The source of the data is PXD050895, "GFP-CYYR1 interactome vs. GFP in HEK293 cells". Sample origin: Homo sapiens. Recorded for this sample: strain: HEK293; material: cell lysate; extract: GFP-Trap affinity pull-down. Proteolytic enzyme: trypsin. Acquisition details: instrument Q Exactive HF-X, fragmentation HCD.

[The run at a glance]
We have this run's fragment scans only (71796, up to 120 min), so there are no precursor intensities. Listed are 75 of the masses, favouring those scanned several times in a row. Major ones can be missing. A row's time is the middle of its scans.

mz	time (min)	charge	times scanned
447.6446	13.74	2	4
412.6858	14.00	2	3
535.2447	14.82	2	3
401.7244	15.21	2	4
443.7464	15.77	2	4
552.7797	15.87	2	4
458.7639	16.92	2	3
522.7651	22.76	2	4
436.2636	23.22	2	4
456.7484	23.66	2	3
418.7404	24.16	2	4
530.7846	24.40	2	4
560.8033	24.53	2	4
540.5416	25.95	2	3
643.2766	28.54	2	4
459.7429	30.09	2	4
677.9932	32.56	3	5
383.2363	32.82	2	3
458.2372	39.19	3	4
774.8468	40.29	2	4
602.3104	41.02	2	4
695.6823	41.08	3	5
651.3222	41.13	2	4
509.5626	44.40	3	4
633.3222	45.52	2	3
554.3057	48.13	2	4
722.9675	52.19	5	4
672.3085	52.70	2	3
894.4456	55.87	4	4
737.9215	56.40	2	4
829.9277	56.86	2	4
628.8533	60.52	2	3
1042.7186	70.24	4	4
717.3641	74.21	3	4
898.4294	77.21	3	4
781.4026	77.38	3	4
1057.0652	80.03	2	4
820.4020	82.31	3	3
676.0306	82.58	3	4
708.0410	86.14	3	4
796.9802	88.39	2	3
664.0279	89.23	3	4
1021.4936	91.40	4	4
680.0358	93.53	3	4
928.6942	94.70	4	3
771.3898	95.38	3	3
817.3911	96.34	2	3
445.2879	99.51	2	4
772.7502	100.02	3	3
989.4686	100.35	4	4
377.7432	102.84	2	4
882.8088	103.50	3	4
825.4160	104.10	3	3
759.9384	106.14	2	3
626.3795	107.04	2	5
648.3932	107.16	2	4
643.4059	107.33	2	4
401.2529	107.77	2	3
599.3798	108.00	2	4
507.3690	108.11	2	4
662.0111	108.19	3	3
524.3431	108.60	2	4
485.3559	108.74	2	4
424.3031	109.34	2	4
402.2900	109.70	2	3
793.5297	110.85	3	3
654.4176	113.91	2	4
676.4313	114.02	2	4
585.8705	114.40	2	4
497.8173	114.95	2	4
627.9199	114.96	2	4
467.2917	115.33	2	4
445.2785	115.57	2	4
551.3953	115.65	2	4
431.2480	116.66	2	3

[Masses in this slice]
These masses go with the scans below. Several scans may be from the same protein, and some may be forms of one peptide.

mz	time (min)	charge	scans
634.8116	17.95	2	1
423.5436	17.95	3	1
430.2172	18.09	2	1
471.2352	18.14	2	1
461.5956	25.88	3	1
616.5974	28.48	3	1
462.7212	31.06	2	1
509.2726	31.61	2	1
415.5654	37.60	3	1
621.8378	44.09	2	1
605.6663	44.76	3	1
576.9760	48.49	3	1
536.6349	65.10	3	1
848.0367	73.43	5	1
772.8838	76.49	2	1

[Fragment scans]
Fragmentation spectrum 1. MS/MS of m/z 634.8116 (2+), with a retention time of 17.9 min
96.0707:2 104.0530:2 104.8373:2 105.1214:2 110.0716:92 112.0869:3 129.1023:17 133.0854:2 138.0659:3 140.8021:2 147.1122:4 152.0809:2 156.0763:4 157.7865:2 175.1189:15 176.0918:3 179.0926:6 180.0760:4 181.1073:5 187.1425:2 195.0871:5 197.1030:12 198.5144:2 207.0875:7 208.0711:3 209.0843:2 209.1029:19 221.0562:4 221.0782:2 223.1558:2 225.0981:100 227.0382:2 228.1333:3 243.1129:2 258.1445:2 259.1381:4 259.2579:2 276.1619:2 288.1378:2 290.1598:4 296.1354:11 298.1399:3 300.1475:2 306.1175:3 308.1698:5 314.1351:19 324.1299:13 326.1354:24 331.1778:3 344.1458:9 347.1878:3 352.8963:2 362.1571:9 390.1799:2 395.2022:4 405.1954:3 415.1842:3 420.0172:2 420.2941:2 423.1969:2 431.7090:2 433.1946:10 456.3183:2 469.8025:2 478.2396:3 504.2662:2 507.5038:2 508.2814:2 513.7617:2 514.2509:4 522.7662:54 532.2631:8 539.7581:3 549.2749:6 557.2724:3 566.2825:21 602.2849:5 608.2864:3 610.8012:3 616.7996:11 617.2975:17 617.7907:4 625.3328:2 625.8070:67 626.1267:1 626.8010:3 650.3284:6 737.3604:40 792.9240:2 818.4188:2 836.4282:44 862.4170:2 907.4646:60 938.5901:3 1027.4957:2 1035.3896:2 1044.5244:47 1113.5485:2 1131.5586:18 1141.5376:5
Peak annotations: y1 (175.1189) | y4 (478.2396) | y6 (650.3284) | y7 (737.3604) | y8 (836.4282) | y9 (907.4646) | y10 (1044.5244) | y10²⁺ (522.7662) | y11 (1131.5586) | y11²⁺ (566.2825) | b2 (225.0981) | b3 (362.1571) | b4 (433.1946) | b5 (532.2631) | b9 (862.4170) | b9²⁺ (431.7090) | y2-NH3 (259.1381) | y3-NH3 (390.1799) | y8-H2O (818.4188) | y10-NH3 (1027.4957) | y10-H2O²⁺ (513.7617) | y11-H2O (1113.5485) | y11-H2O²⁺ (557.2724) | b2-H2O (207.0875) | b3-H2O (344.1458) | b4-H2O (415.1842) | b5-H2O (514.2509) | a2 (197.1030) | a5 (504.2662) | prec-H2O²⁺ (625.8070) | int. HA-CO (181.1073) | int. HA (209.1029) | int. AVS (258.1445) | int. SHA (296.1354) | int. HAV (308.1698) | int. SHAV (395.2022) | M immonium (104.0530) | H immonium (110.0716) | R-NH3 immonium (112.0869)
Rank 1: HSHAVSTAAMTR
Confidence: 99%
Protein: Host cell factor 1 (HCFC1, P51610)

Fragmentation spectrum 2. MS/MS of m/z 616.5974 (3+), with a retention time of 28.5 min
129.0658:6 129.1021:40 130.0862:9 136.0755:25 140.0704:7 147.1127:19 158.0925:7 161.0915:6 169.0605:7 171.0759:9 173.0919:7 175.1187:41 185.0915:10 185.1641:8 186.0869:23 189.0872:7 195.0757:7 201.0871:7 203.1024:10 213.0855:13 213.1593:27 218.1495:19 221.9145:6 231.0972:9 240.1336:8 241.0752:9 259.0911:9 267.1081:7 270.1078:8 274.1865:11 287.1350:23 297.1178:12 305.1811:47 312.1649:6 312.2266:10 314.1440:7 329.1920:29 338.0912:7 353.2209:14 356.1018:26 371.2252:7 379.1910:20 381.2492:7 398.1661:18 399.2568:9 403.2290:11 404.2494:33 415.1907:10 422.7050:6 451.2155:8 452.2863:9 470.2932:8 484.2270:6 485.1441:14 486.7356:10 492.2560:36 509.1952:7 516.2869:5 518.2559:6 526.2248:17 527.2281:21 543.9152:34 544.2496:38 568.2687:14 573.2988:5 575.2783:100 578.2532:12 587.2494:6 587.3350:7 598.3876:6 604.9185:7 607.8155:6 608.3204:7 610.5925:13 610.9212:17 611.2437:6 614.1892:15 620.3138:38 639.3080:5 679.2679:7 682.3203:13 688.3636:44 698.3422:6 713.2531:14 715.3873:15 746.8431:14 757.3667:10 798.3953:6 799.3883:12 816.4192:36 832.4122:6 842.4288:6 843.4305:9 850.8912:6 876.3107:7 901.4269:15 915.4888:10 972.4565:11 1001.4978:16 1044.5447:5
Peak annotations: y1 (175.1187) | y3 (329.1920) | y4 (492.2560) | y5 (620.3138) | y6 (757.3667) | y6²⁺ (379.1910) | y7²⁺ (422.7050) | y8 (901.4269) | y8²⁺ (451.2155) | y9 (972.4565) | y9²⁺ (486.7356) | y10²⁺ (568.2687) | y12²⁺ (682.3203) | y13²⁺ (746.8431) | y14³⁺ (543.9152) | y15³⁺ (578.2532) | b3 (356.1018) | b4 (485.1441) | b5 (614.1892) | b6 (713.2531) | b7 (876.3107) | y1-NH3 (158.0925) | y3-NH3 (312.1649) | b3-H2O (338.0912) | prec-H2O³⁺ (610.5925) | prec-NH3³⁺ (610.9212) | Y immonium (136.0755) | y14³⁺ M+1 (544.2496)
Rank 1: DCHEEVYAGSHQYPGR
Confidence: 99%
Protein: Golgi resident protein GCP60 (ACBD3, Q9H3P7)

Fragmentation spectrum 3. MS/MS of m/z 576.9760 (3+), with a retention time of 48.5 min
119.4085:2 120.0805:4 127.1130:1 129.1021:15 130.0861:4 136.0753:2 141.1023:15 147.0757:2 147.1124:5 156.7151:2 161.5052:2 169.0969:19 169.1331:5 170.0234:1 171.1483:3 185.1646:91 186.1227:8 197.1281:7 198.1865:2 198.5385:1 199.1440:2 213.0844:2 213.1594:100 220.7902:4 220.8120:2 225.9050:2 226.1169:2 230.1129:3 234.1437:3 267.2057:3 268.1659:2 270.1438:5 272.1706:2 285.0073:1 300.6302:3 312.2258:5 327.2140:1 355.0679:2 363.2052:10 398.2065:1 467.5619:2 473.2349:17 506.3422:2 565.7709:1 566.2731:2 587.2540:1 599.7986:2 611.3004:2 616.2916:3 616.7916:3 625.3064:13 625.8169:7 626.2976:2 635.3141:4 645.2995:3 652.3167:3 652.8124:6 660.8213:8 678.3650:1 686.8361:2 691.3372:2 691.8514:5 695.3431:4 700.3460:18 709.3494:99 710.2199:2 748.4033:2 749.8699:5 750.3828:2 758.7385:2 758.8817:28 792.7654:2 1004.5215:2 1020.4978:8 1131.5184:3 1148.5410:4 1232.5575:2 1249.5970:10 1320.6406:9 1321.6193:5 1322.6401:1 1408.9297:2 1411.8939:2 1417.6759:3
Peak annotations: no assignments
Rank 1: unknown

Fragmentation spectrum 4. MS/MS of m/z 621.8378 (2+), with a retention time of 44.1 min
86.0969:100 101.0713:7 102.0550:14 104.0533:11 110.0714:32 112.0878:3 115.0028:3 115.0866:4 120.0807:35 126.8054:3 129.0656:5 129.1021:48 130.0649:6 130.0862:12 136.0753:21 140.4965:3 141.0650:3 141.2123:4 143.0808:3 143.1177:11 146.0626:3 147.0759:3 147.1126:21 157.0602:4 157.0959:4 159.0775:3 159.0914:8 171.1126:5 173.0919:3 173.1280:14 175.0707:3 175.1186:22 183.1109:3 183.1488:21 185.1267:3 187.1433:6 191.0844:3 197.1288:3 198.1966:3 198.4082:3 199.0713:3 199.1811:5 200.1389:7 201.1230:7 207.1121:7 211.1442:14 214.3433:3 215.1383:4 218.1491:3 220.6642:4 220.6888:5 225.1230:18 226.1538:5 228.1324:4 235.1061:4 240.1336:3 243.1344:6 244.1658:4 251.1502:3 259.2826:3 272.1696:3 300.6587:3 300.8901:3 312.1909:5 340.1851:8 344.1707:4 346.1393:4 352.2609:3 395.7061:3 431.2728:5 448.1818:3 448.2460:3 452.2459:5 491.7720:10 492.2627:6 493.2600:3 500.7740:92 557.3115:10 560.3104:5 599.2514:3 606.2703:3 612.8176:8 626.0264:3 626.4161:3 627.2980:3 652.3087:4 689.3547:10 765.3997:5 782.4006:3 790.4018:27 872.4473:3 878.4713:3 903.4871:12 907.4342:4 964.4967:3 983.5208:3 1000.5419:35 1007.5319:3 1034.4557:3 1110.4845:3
Peak annotations: y1 (147.1126) | y3 (431.2728) | y4 (560.3104) | y5 (689.3547) | y6 (790.4018) | y6²⁺ (395.7061) | y7 (903.4871) | y7²⁺ (452.2459) | y8 (1000.5419) | y8²⁺ (500.7740) | y9²⁺ (557.3115) | b2 (243.1344) | b3 (340.1851) | y1-H2O (129.1021) | y1-NH3 (130.0862) | y8-NH3 (983.5208) | y8-H2O²⁺ (491.7720) | y8-NH3²⁺ (492.2627) | b2-H2O (225.1230) | a1 (102.0550) | a2 (215.1383) | a3 (312.1909) | int. LP-CO (183.1488) | int. LP (211.1442) | L/I immonium (86.0969) | Q immonium (101.0713) | R-NH3 immonium (112.0878)
Rank 1: (+42.01)-SLPLTEEQRK
Confidence: 99%
Protein: SWI/SNF-related matrix-associated actin-dependent regulator of chromatin subfamily A-like protein 1 (SMARCAL1, Q9NZC9)

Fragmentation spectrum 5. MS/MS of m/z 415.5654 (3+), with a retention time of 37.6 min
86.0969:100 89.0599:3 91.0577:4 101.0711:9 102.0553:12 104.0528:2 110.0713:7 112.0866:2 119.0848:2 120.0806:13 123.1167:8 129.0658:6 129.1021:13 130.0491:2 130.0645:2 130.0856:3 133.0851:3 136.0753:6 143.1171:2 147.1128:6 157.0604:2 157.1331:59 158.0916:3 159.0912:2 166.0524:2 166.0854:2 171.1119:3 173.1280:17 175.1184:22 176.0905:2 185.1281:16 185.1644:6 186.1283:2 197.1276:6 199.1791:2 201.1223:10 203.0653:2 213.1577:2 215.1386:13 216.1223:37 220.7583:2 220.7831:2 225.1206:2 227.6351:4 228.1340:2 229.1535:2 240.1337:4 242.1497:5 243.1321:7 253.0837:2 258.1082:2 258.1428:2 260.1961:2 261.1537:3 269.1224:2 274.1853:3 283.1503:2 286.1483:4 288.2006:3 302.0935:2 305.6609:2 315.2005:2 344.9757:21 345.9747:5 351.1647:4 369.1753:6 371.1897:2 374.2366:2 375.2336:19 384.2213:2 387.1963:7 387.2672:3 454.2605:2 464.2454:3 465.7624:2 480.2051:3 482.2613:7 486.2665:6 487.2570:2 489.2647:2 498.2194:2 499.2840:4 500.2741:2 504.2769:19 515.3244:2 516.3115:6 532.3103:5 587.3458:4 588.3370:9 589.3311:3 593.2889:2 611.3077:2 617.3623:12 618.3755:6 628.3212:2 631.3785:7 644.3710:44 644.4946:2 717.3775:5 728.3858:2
Peak annotations: y1 (175.1184) | y2 (288.2006) | y3 (375.2336) | y4 (504.2769) | y5 (617.3623) | b2 (258.1428) | b4 (500.2741) | b5 (628.3212) | y1-NH3 (158.0916) | y4-H2O (486.2665) | y4-NH3 (487.2570) | y6-NH3 (728.3858) | b2-H2O (240.1337) | b3-H2O (369.1753) | b4-H2O (482.2613) | b5-NH3 (611.3077) | b5-H2O²⁺ (305.6609) | a1 (102.0553) | int. EIQ (371.1897) | int. KEIQ (499.2840) | L/I immonium (86.0969) | Q immonium (101.0711) | R-NH3 immonium (112.0866)
Rank 1: EKEIQLESLR
Confidence: 99%
Protein: Centrosomal protein of 85 kDa (CEP85, Q6P2H3)

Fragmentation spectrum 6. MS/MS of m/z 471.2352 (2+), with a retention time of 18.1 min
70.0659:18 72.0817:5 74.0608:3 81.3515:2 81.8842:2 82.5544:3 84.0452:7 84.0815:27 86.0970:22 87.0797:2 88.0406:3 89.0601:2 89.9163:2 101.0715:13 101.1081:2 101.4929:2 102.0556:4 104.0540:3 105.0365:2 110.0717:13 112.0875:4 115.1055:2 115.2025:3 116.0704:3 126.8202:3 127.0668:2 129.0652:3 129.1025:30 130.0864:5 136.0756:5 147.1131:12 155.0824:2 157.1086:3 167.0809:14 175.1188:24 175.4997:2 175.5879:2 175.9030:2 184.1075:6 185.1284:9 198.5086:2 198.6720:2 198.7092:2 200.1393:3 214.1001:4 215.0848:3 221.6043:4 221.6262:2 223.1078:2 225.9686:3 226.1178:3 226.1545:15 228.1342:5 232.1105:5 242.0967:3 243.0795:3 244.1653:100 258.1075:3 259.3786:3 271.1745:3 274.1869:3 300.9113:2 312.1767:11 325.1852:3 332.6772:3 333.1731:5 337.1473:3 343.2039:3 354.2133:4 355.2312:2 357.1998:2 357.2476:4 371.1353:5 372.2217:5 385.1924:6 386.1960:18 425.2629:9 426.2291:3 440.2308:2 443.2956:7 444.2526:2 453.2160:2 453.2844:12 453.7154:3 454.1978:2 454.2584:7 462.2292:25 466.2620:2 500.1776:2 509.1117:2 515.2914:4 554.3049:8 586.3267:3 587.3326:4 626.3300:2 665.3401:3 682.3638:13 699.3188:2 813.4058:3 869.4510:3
Peak annotations: y1 (175.1188) | y2 (312.1767) | y3 (425.2629) | y4 (554.3049) | y5 (682.3638) | y6 (813.4058) | y1-H2O (157.1086) | y5-NH3 (665.3401) | y5-H2O²⁺ (332.6772) | y5-NH3²⁺ (333.1731) | b2-H2O (242.0967) | b2-NH3 (243.0795) | b3-NH3 (371.1353) | b4-NH3 (500.1776) | a1 (101.0715) | a2 (232.1105) | prec-H2O²⁺ (462.2292) | E-H2O immonium (84.0452) | L/I immonium (86.0970) | E immonium (102.0556) | M immonium (104.0540) | H immonium (110.0717) | R-NH3 immonium (112.0875)
Rank 1: QMQEIHR
Confidence: 99%
Protein: Kelch-like protein 11 (KLHL11, Q9NVR0)

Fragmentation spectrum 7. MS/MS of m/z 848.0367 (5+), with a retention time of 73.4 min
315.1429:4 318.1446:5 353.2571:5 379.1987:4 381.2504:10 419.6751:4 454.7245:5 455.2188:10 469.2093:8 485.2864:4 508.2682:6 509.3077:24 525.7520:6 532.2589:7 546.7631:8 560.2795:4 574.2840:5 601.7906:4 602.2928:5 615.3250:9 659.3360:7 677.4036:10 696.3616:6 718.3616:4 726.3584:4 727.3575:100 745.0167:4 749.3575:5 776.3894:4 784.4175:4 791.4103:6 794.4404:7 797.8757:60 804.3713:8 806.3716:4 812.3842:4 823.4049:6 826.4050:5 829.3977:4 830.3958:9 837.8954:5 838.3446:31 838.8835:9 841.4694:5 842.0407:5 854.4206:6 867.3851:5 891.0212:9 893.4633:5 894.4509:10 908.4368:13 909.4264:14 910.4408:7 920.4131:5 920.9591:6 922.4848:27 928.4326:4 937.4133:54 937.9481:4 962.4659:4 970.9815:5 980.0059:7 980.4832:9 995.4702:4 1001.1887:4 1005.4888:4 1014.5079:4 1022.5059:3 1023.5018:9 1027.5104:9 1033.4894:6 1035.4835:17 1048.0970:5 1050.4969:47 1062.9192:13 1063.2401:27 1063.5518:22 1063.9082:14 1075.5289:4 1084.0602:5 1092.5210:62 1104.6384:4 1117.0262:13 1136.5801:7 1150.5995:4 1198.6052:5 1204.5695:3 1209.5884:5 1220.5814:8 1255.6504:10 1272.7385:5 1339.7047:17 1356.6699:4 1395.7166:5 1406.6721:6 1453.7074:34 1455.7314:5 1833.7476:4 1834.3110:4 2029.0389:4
Peak annotations: y5 (696.3616) | y7 (908.4368) | y7²⁺ (454.7245) | y8 (995.4702) | y9 (1092.5210) | y9²⁺ (546.7631) | y10 (1220.5814) | y11 (1406.6721) | y17²⁺ (1014.5079) | y22²⁺ (1255.6504) | y24²⁺ (1339.7047) | y24³⁺ (893.4633) | b9 (838.3446) | b9²⁺ (419.6751) | b10 (937.4133) | b10²⁺ (469.2093) | b11 (1050.4969) | b11²⁺ (525.7520) | b12²⁺ (574.2840) | b14²⁺ (659.3360) | y10-H2O²⁺ (601.7906) | y21-NH3²⁺ (1198.6052) | a11 (1022.5059) | int. LPLG (381.2504) | int. PLGLQ (509.3077) | int. PSQVWQ (726.3584) | y10-H2O²⁺ M+1 (602.2928)
Rank 1: NGPHSNSSGVLPLGLQPAPGLSKPLPSQVWQPSPDTWHPR
Confidence: 90%
Protein: Centrosomal protein of 85 kDa (CEP85, Q6P2H3)
Further peaks fit a co-eluting peptide: LKPGYLEATVDWFR, 2+, precursor 847.95. Ions: y3 (508.2682) | y6 (823.4049) | y7 (894.4509) | y9 (1136.5801) | y12 (1453.7074)

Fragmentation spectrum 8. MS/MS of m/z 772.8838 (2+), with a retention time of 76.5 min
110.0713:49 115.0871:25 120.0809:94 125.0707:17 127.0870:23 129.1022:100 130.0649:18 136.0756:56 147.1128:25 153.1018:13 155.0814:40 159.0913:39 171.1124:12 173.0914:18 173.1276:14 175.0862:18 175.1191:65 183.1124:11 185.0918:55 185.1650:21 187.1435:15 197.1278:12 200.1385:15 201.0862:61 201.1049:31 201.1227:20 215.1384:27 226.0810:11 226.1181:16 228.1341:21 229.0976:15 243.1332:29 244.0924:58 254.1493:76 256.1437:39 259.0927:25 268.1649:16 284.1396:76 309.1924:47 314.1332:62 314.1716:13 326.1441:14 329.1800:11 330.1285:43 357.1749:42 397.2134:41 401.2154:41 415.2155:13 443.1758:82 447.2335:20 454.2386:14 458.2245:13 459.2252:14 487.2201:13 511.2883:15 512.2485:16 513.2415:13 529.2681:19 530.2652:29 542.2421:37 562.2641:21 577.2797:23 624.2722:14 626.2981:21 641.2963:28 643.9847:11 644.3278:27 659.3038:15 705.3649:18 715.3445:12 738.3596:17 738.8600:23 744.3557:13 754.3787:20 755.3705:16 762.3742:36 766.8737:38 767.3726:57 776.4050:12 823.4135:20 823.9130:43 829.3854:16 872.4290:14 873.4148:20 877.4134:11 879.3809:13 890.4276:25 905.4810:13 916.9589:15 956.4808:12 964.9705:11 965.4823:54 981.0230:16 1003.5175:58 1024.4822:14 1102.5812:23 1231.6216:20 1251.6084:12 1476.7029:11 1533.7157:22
Peak annotations: y1 (147.1128) | y3 (447.2335) | y4 (562.2641) | y6 (762.3742) | y7 (890.4276) | y8 (1003.5175) | y9 (1102.5812) | y10 (1231.6216) | b2 (185.0918) | b3 (314.1332) | b4 (443.1758) | b5 (542.2421) | y1-H2O (129.1022) | y6-H2O (744.3557) | y7-H2O (872.4290) | y7-NH3 (873.4148) | b9-H2O (965.4823) | int. QTV (329.1800) | int. AEE (330.1285) | H immonium (110.0713) | Y immonium (136.0756)
Rank 1: (+42.01)-AAEEVLQTVDHYK
Confidence: 99%
Protein: Protein bicaudal D homolog 1 (BICD1, Q96G01)

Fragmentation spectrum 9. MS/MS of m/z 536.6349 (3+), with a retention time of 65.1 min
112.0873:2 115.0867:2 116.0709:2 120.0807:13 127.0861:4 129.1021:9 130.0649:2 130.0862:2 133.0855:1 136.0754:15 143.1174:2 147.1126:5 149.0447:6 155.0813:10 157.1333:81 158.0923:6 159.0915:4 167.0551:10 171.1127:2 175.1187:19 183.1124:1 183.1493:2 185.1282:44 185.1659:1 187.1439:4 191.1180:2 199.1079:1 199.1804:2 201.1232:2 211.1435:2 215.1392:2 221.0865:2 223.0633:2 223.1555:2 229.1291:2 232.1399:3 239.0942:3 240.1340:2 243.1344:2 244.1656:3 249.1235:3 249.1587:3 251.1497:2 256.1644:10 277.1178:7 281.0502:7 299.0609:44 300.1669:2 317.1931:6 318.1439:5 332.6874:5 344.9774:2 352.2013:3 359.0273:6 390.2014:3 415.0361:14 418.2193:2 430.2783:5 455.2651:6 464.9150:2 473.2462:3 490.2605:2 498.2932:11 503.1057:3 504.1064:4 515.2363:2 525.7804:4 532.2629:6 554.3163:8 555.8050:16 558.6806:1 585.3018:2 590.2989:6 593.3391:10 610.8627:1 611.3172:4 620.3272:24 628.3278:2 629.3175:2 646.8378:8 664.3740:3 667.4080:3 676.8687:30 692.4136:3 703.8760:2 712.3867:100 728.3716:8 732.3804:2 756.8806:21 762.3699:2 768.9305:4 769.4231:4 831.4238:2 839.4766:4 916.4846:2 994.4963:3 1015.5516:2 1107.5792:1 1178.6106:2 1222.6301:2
Peak annotations: y1 (175.1187) | y3 (317.1931) | y4 (430.2783) | y5 (593.3391) | y6 (692.4136) | y7 (839.4766) | y9²⁺ (555.8050) | y10²⁺ (620.3272) | y11²⁺ (676.8687) | y12²⁺ (712.3867) | y13²⁺ (768.9305) | b2 (185.1282) | b3 (256.1644) | b5 (498.2932) | b7 (769.4231) | b8 (916.4846) | b9 (1015.5516) | b10 (1178.6106) | y1-NH3 (158.0923) | y2-NH3 (229.1291) | y3-NH3 (300.1669) | y10-NH3 (1222.6301) | y10-H2O²⁺ (611.3172) | y12-NH3²⁺ (703.8760) | a2 (157.1333) | int. IE-CO (215.1392) | int. IE (243.1344) | R-NH3 immonium (112.0873) | F immonium (120.0807) | Y immonium (136.0754)
Rank 1: ALAIEDRFVYIAAR
Confidence: 99%
Protein: Kelch-like protein 11 (KLHL11, Q9NVR0)

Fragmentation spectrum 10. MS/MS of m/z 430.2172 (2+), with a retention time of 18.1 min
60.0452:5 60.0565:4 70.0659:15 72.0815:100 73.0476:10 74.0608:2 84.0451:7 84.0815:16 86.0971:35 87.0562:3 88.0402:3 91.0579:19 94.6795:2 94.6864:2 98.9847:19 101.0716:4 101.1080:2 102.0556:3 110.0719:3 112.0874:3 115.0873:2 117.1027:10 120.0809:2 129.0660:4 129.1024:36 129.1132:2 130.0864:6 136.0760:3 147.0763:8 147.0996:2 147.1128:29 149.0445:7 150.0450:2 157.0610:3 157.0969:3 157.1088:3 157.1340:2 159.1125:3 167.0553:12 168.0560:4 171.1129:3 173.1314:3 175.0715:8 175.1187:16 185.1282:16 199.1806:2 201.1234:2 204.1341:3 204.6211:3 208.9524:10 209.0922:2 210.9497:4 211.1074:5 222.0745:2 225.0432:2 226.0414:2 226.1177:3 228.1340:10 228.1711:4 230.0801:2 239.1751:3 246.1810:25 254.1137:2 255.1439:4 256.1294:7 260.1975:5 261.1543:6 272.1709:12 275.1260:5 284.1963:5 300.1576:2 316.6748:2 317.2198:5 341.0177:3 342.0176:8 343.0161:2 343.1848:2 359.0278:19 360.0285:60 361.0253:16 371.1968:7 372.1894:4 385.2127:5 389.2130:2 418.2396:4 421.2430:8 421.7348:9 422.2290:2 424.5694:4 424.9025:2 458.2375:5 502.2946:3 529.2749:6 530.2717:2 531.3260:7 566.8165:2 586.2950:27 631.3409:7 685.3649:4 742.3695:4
Peak annotations: y1 (175.1187) | y2 (272.1709) | y4 (458.2375) | y5 (529.2749) | y6 (586.2950) | y7 (685.3649) | y7²⁺ (343.1848) | b2 (175.0715) | y1-H2O (157.1088) | y2-NH3 (255.1439) | b2-H2O (157.0610) | b3-H2O (256.1294) | a1 (60.0452) | a2 (147.0763) | int. VGA (228.1340) | P immonium (70.0659) | V immonium (72.0815) | E-H2O immonium (84.0451) | E immonium (102.0556) | R-NH3 immonium (112.0874) | R immonium (129.1132)
Rank 1: SSVGAGEPR
Confidence: 99%
Protein: Host cell factor 1 (HCFC1, P51610)

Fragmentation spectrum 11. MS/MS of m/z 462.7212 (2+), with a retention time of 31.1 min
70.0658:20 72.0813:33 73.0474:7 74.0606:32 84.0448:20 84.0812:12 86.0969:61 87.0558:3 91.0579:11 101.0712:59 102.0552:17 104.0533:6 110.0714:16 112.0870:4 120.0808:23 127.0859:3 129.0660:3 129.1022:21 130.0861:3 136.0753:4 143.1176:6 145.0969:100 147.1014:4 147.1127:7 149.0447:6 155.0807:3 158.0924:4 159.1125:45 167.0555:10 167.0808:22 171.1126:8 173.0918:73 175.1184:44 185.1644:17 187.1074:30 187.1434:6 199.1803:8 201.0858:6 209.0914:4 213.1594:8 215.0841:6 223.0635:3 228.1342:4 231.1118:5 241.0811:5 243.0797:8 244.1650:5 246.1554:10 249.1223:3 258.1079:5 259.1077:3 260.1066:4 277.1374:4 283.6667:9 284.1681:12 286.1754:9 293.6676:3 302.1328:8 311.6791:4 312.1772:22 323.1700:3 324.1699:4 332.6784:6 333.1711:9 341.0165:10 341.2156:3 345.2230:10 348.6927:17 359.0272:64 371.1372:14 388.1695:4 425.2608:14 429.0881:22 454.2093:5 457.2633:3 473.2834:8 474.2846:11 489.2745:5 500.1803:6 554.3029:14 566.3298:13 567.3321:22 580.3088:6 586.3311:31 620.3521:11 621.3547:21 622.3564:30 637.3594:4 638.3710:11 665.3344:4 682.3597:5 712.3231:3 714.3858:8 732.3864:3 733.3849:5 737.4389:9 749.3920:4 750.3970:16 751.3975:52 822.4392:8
Against scan 6, this peptide measures about 17.03 Da lighter. Recurring here: scan 6's y1, y2, y3, y4 and y5.
Peak annotations: y1 (175.1184) | y2 (312.1772) | y3 (425.2608) | y4 (554.3029) | y5 (682.3597) | b2 (243.0797) | b3 (371.1372) | b4 (500.1803) | y1-NH3 (158.0924) | y5-NH3 (665.3344) | y5-H2O²⁺ (332.6784) | y5-NH3²⁺ (333.1711) | a1 (84.0448) | a2 (215.0841) | prec-NH3²⁺ (454.2093) | L/I immonium (86.0969) | Q immonium (101.0712) | E immonium (102.0552) | M immonium (104.0533) | H immonium (110.0714) | R-NH3 immonium (112.0870)
Rank 1: (-17.03)-QMQEIHR
Confidence: 99%
Protein: Kelch-like protein 11 (KLHL11, Q9NVR0)
Further peaks fit a co-eluting peptide: TAEFQVAR, 2+, precursor 461.24. Ions: b2 (173.0918) | y2 (246.1554) | b3 (302.1328) | y3 (345.2230) | y4 (473.2834) | y5 (620.3521) | y6 (749.3920)

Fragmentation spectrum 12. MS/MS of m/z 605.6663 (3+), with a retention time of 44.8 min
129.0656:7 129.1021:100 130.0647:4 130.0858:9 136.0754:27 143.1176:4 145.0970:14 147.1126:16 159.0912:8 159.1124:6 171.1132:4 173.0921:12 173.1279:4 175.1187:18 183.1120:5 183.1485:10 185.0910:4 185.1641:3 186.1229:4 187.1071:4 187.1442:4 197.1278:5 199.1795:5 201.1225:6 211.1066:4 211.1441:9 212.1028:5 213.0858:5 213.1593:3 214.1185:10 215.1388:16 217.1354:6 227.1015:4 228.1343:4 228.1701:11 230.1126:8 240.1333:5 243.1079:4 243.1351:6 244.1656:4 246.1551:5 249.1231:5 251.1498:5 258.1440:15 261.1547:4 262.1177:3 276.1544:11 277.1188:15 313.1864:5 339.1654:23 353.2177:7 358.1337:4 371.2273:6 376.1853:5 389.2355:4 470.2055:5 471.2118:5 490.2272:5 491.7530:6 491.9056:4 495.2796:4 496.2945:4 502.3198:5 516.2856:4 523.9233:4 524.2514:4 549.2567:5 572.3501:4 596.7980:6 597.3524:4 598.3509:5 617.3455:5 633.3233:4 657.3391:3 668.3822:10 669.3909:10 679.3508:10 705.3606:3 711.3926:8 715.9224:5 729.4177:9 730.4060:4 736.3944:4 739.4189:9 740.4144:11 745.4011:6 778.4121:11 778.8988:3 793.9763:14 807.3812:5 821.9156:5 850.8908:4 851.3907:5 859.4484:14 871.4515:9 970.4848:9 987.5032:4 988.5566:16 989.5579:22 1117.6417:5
Peak annotations: y1 (147.1126) | y2 (276.1544) | y3 (389.2355) | y4 (502.3198) | y5 (617.3455) | y6 (745.4011) | y7 (859.4484) | y8 (987.5032) | b2 (173.0921) | b7 (729.4177) | b12²⁺ (657.3391) | y1-H2O (129.1021) | y1-NH3 (130.0858) | y2-H2O (258.1440) | y3-H2O (371.2273) | y8-NH3 (970.4848) | b6-NH3²⁺ (313.1864) | b7-H2O (711.3926) | b13-NH3²⁺ (705.3606) | a2 (145.0970) | a3 (244.1656) | int. NQD (358.1337)
Rank 1: TAVKELSVQNQDLIEK
Confidence: 99%
Protein: Centrosomal protein of 85 kDa (CEP85, Q6P2H3)
Further peaks fit a co-eluting peptide: VKGVTIVKPIVYGNVAR, 3+, precursor 605.04. Ions: y1 (175.1187) | b2 (228.1701) | y2 (246.1551) | y5 (516.2856) | y6 (679.3508) | y7 (778.4121) | y9 (988.5566)

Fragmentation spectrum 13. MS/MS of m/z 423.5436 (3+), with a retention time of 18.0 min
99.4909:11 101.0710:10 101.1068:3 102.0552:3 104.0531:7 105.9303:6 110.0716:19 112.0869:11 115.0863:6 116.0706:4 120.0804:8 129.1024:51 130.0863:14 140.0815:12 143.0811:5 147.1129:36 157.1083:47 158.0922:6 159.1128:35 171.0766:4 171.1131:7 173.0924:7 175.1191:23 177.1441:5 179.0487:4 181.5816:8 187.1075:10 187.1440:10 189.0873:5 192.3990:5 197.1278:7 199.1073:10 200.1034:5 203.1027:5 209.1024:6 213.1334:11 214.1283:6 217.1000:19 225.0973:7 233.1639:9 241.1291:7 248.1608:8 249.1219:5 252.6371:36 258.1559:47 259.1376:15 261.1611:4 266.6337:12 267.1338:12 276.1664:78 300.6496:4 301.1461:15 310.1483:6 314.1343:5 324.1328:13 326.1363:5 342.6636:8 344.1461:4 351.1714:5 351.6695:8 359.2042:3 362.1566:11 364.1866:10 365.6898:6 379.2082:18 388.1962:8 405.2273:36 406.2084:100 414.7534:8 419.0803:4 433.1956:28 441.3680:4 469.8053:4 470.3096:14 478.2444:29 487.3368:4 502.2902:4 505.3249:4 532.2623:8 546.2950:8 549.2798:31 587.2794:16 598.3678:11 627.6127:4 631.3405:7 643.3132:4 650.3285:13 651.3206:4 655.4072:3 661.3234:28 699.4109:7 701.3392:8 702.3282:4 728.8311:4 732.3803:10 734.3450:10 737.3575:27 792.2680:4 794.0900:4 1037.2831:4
Same neutral mass as scan 1, at another charge and at about the same time. Recurring here: that scan's b2, b3, b4, b5, y1, y4, y6 and y7.
Peak annotations: y1 (175.1191) | y2 (276.1664) | y4 (478.2444) | y5 (549.2798) | y6 (650.3285) | y7 (737.3575) | b2 (225.0973) | b3 (362.1566) | b3²⁺ (181.5816) | b4 (433.1956) | b4²⁺ (217.1000) | b5 (532.2623) | b5²⁺ (266.6337) | b6²⁺ (310.1483) | y1-H2O (157.1083) | y1-NH3 (158.0922) | y2-H2O (258.1559) | y2-NH3 (259.1376) | b3-H2O (344.1461) | b6-H2O²⁺ (301.1461) | b7-H2O (702.3282) | b7-H2O²⁺ (351.6695) | M immonium (104.0531) | H immonium (110.0716) | R-NH3 immonium (112.0869)
Rank 1: HSHAVSTAAMTR
Confidence: 99%
Protein: Host cell factor 1 (HCFC1, P51610)

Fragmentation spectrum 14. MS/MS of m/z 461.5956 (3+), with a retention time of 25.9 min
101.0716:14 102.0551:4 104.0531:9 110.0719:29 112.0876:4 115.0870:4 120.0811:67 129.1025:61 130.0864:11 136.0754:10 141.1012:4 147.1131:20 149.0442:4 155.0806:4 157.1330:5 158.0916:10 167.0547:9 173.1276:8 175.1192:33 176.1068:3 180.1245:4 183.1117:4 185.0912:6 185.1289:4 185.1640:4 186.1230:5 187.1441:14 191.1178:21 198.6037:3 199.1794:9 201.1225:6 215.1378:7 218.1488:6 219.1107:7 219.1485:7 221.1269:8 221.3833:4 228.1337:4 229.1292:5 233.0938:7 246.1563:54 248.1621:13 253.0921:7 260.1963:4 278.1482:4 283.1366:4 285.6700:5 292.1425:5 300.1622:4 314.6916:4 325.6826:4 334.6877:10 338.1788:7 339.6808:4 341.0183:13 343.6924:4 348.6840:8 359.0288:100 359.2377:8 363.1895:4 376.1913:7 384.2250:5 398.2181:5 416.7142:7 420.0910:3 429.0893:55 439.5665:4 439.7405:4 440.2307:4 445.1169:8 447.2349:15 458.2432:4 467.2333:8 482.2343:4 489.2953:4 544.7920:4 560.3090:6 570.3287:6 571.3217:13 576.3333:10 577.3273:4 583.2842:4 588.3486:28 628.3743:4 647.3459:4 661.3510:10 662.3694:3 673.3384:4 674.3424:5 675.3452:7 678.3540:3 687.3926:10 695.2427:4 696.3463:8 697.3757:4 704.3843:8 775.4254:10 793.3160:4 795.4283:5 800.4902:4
Peak annotations: y1 (175.1192) | y2 (246.1563) | y3 (359.2377) | y3²⁺ (180.1245) | y5 (588.3486) | y7 (800.4902) | y10²⁺ (577.3273) | b4 (482.2343) | b5 (583.2842) | b5²⁺ (292.1425) | b6²⁺ (348.6840) | b7 (795.4283) | b7²⁺ (398.2181) | y1-NH3 (158.0916) | y2-NH3 (229.1292) | y5-H2O (570.3287) | y5-NH3 (571.3217) | y5-H2O²⁺ (285.6700) | b5-H2O²⁺ (283.1366) | b6-H2O (678.3540) | b6-H2O²⁺ (339.6808) | b10-H2O²⁺ (560.3090) | Q immonium (101.0716) | H immonium (110.0719) | R-NH3 immonium (112.0876)
Rank 1: TKDHTLVQTIAR
Confidence: 99%
Protein: Ribosomal RNA processing protein 1 homolog B (RRP1B, Q14684)

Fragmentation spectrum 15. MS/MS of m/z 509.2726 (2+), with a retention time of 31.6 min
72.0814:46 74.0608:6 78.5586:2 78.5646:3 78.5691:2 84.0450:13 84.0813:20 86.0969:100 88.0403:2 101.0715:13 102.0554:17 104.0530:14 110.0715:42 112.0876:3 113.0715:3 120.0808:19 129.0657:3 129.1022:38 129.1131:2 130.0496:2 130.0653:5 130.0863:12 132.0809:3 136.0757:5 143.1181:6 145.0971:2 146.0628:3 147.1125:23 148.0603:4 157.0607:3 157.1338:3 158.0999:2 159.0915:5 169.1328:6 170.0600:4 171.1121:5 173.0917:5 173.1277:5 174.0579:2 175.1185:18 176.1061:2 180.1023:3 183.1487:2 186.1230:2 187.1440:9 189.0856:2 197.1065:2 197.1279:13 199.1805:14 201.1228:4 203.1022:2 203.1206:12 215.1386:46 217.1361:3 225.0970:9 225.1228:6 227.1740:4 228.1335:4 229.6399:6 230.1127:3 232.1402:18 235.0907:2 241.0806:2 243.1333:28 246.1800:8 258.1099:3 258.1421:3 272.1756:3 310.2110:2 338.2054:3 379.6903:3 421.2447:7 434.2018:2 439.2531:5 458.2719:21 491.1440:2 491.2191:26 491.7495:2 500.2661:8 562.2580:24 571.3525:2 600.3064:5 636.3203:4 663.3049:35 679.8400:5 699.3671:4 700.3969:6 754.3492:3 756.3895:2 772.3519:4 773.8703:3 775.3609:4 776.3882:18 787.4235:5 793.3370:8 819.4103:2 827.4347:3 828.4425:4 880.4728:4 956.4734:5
Peak annotations: y1 (147.1125) | y2 (246.1800) | y8 (880.4728) | b2 (225.0970) | b7 (772.3519) | y1-H2O (129.1022) | y1-NH3 (130.0863) | b7-H2O (754.3492) | prec-H2O²⁺ (500.2661) | V immonium (72.0814) | T immonium (74.0608) | E-H2O immonium (84.0450) | K-NH3 immonium (84.0813) | L/I immonium (86.0969) | E immonium (102.0554) | H immonium (110.0715) | F immonium (120.0808)
Rank 1: HSFGLTEVK
Confidence: 95%
Protein: Kelch-like protein 11 (KLHL11, Q9NVR0)
Further peaks fit a co-eluting peptide: SKNKLEVTVESHR, 3+, precursor 509.61. Ions: y1 (175.1185) | b4 (458.2719) | b5 (571.3525) | b6 (700.3969) | y7 (827.4347) | y8 (956.4734)

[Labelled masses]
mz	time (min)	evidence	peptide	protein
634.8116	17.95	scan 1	HSHAVSTAAMTR	HCFC1
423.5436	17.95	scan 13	HSHAVSTAAMTR	HCFC1
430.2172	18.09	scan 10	SSVGAGEPR	HCFC1
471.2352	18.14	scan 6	QMQEIHR	KLHL11
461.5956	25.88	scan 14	TKDHTLVQTIAR	RRP1B
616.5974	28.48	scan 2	DCHEEVYAGSHQYPGR	ACBD3
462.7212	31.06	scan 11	(-17.03)-QMQEIHR	KLHL11
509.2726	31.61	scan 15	HSFGLTEVK	KLHL11
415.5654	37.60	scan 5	EKEIQLESLR	CEP85
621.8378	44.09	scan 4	(+42.01)-SLPLTEEQRK	SMARCAL1
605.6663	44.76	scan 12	TAVKELSVQNQDLIEK	CEP85
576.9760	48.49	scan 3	unlabelled	-
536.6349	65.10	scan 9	ALAIEDRFVYIAAR	KLHL11
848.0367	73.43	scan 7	NGPHSNSSGVLPLGLQPAPGLSKPLPSQVWQPSPDTWHPR	CEP85
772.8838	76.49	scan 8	(+42.01)-AAEEVLQTVDHYK	BICD1

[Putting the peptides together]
- Scans 1, 10 and 13: 2 peptides of Host cell factor 1 (HCFC1, P51610). These scans cover residues 1233-1253 of its 2035 residues.
- Scans 5, 7 and 12: 3 peptides of Centrosomal protein of 85 kDa (CEP85, Q6P2H3). These scans cover residues 238-277, 529-538 and 630-645 of its 762 residues.
- Scans 6, 9, 11 and 15: 3 peptides of Kelch-like protein 11 (KLHL11, Q9NVR0). These scans cover residues 444-452, 496-509 and 687-693 of its 708 residues.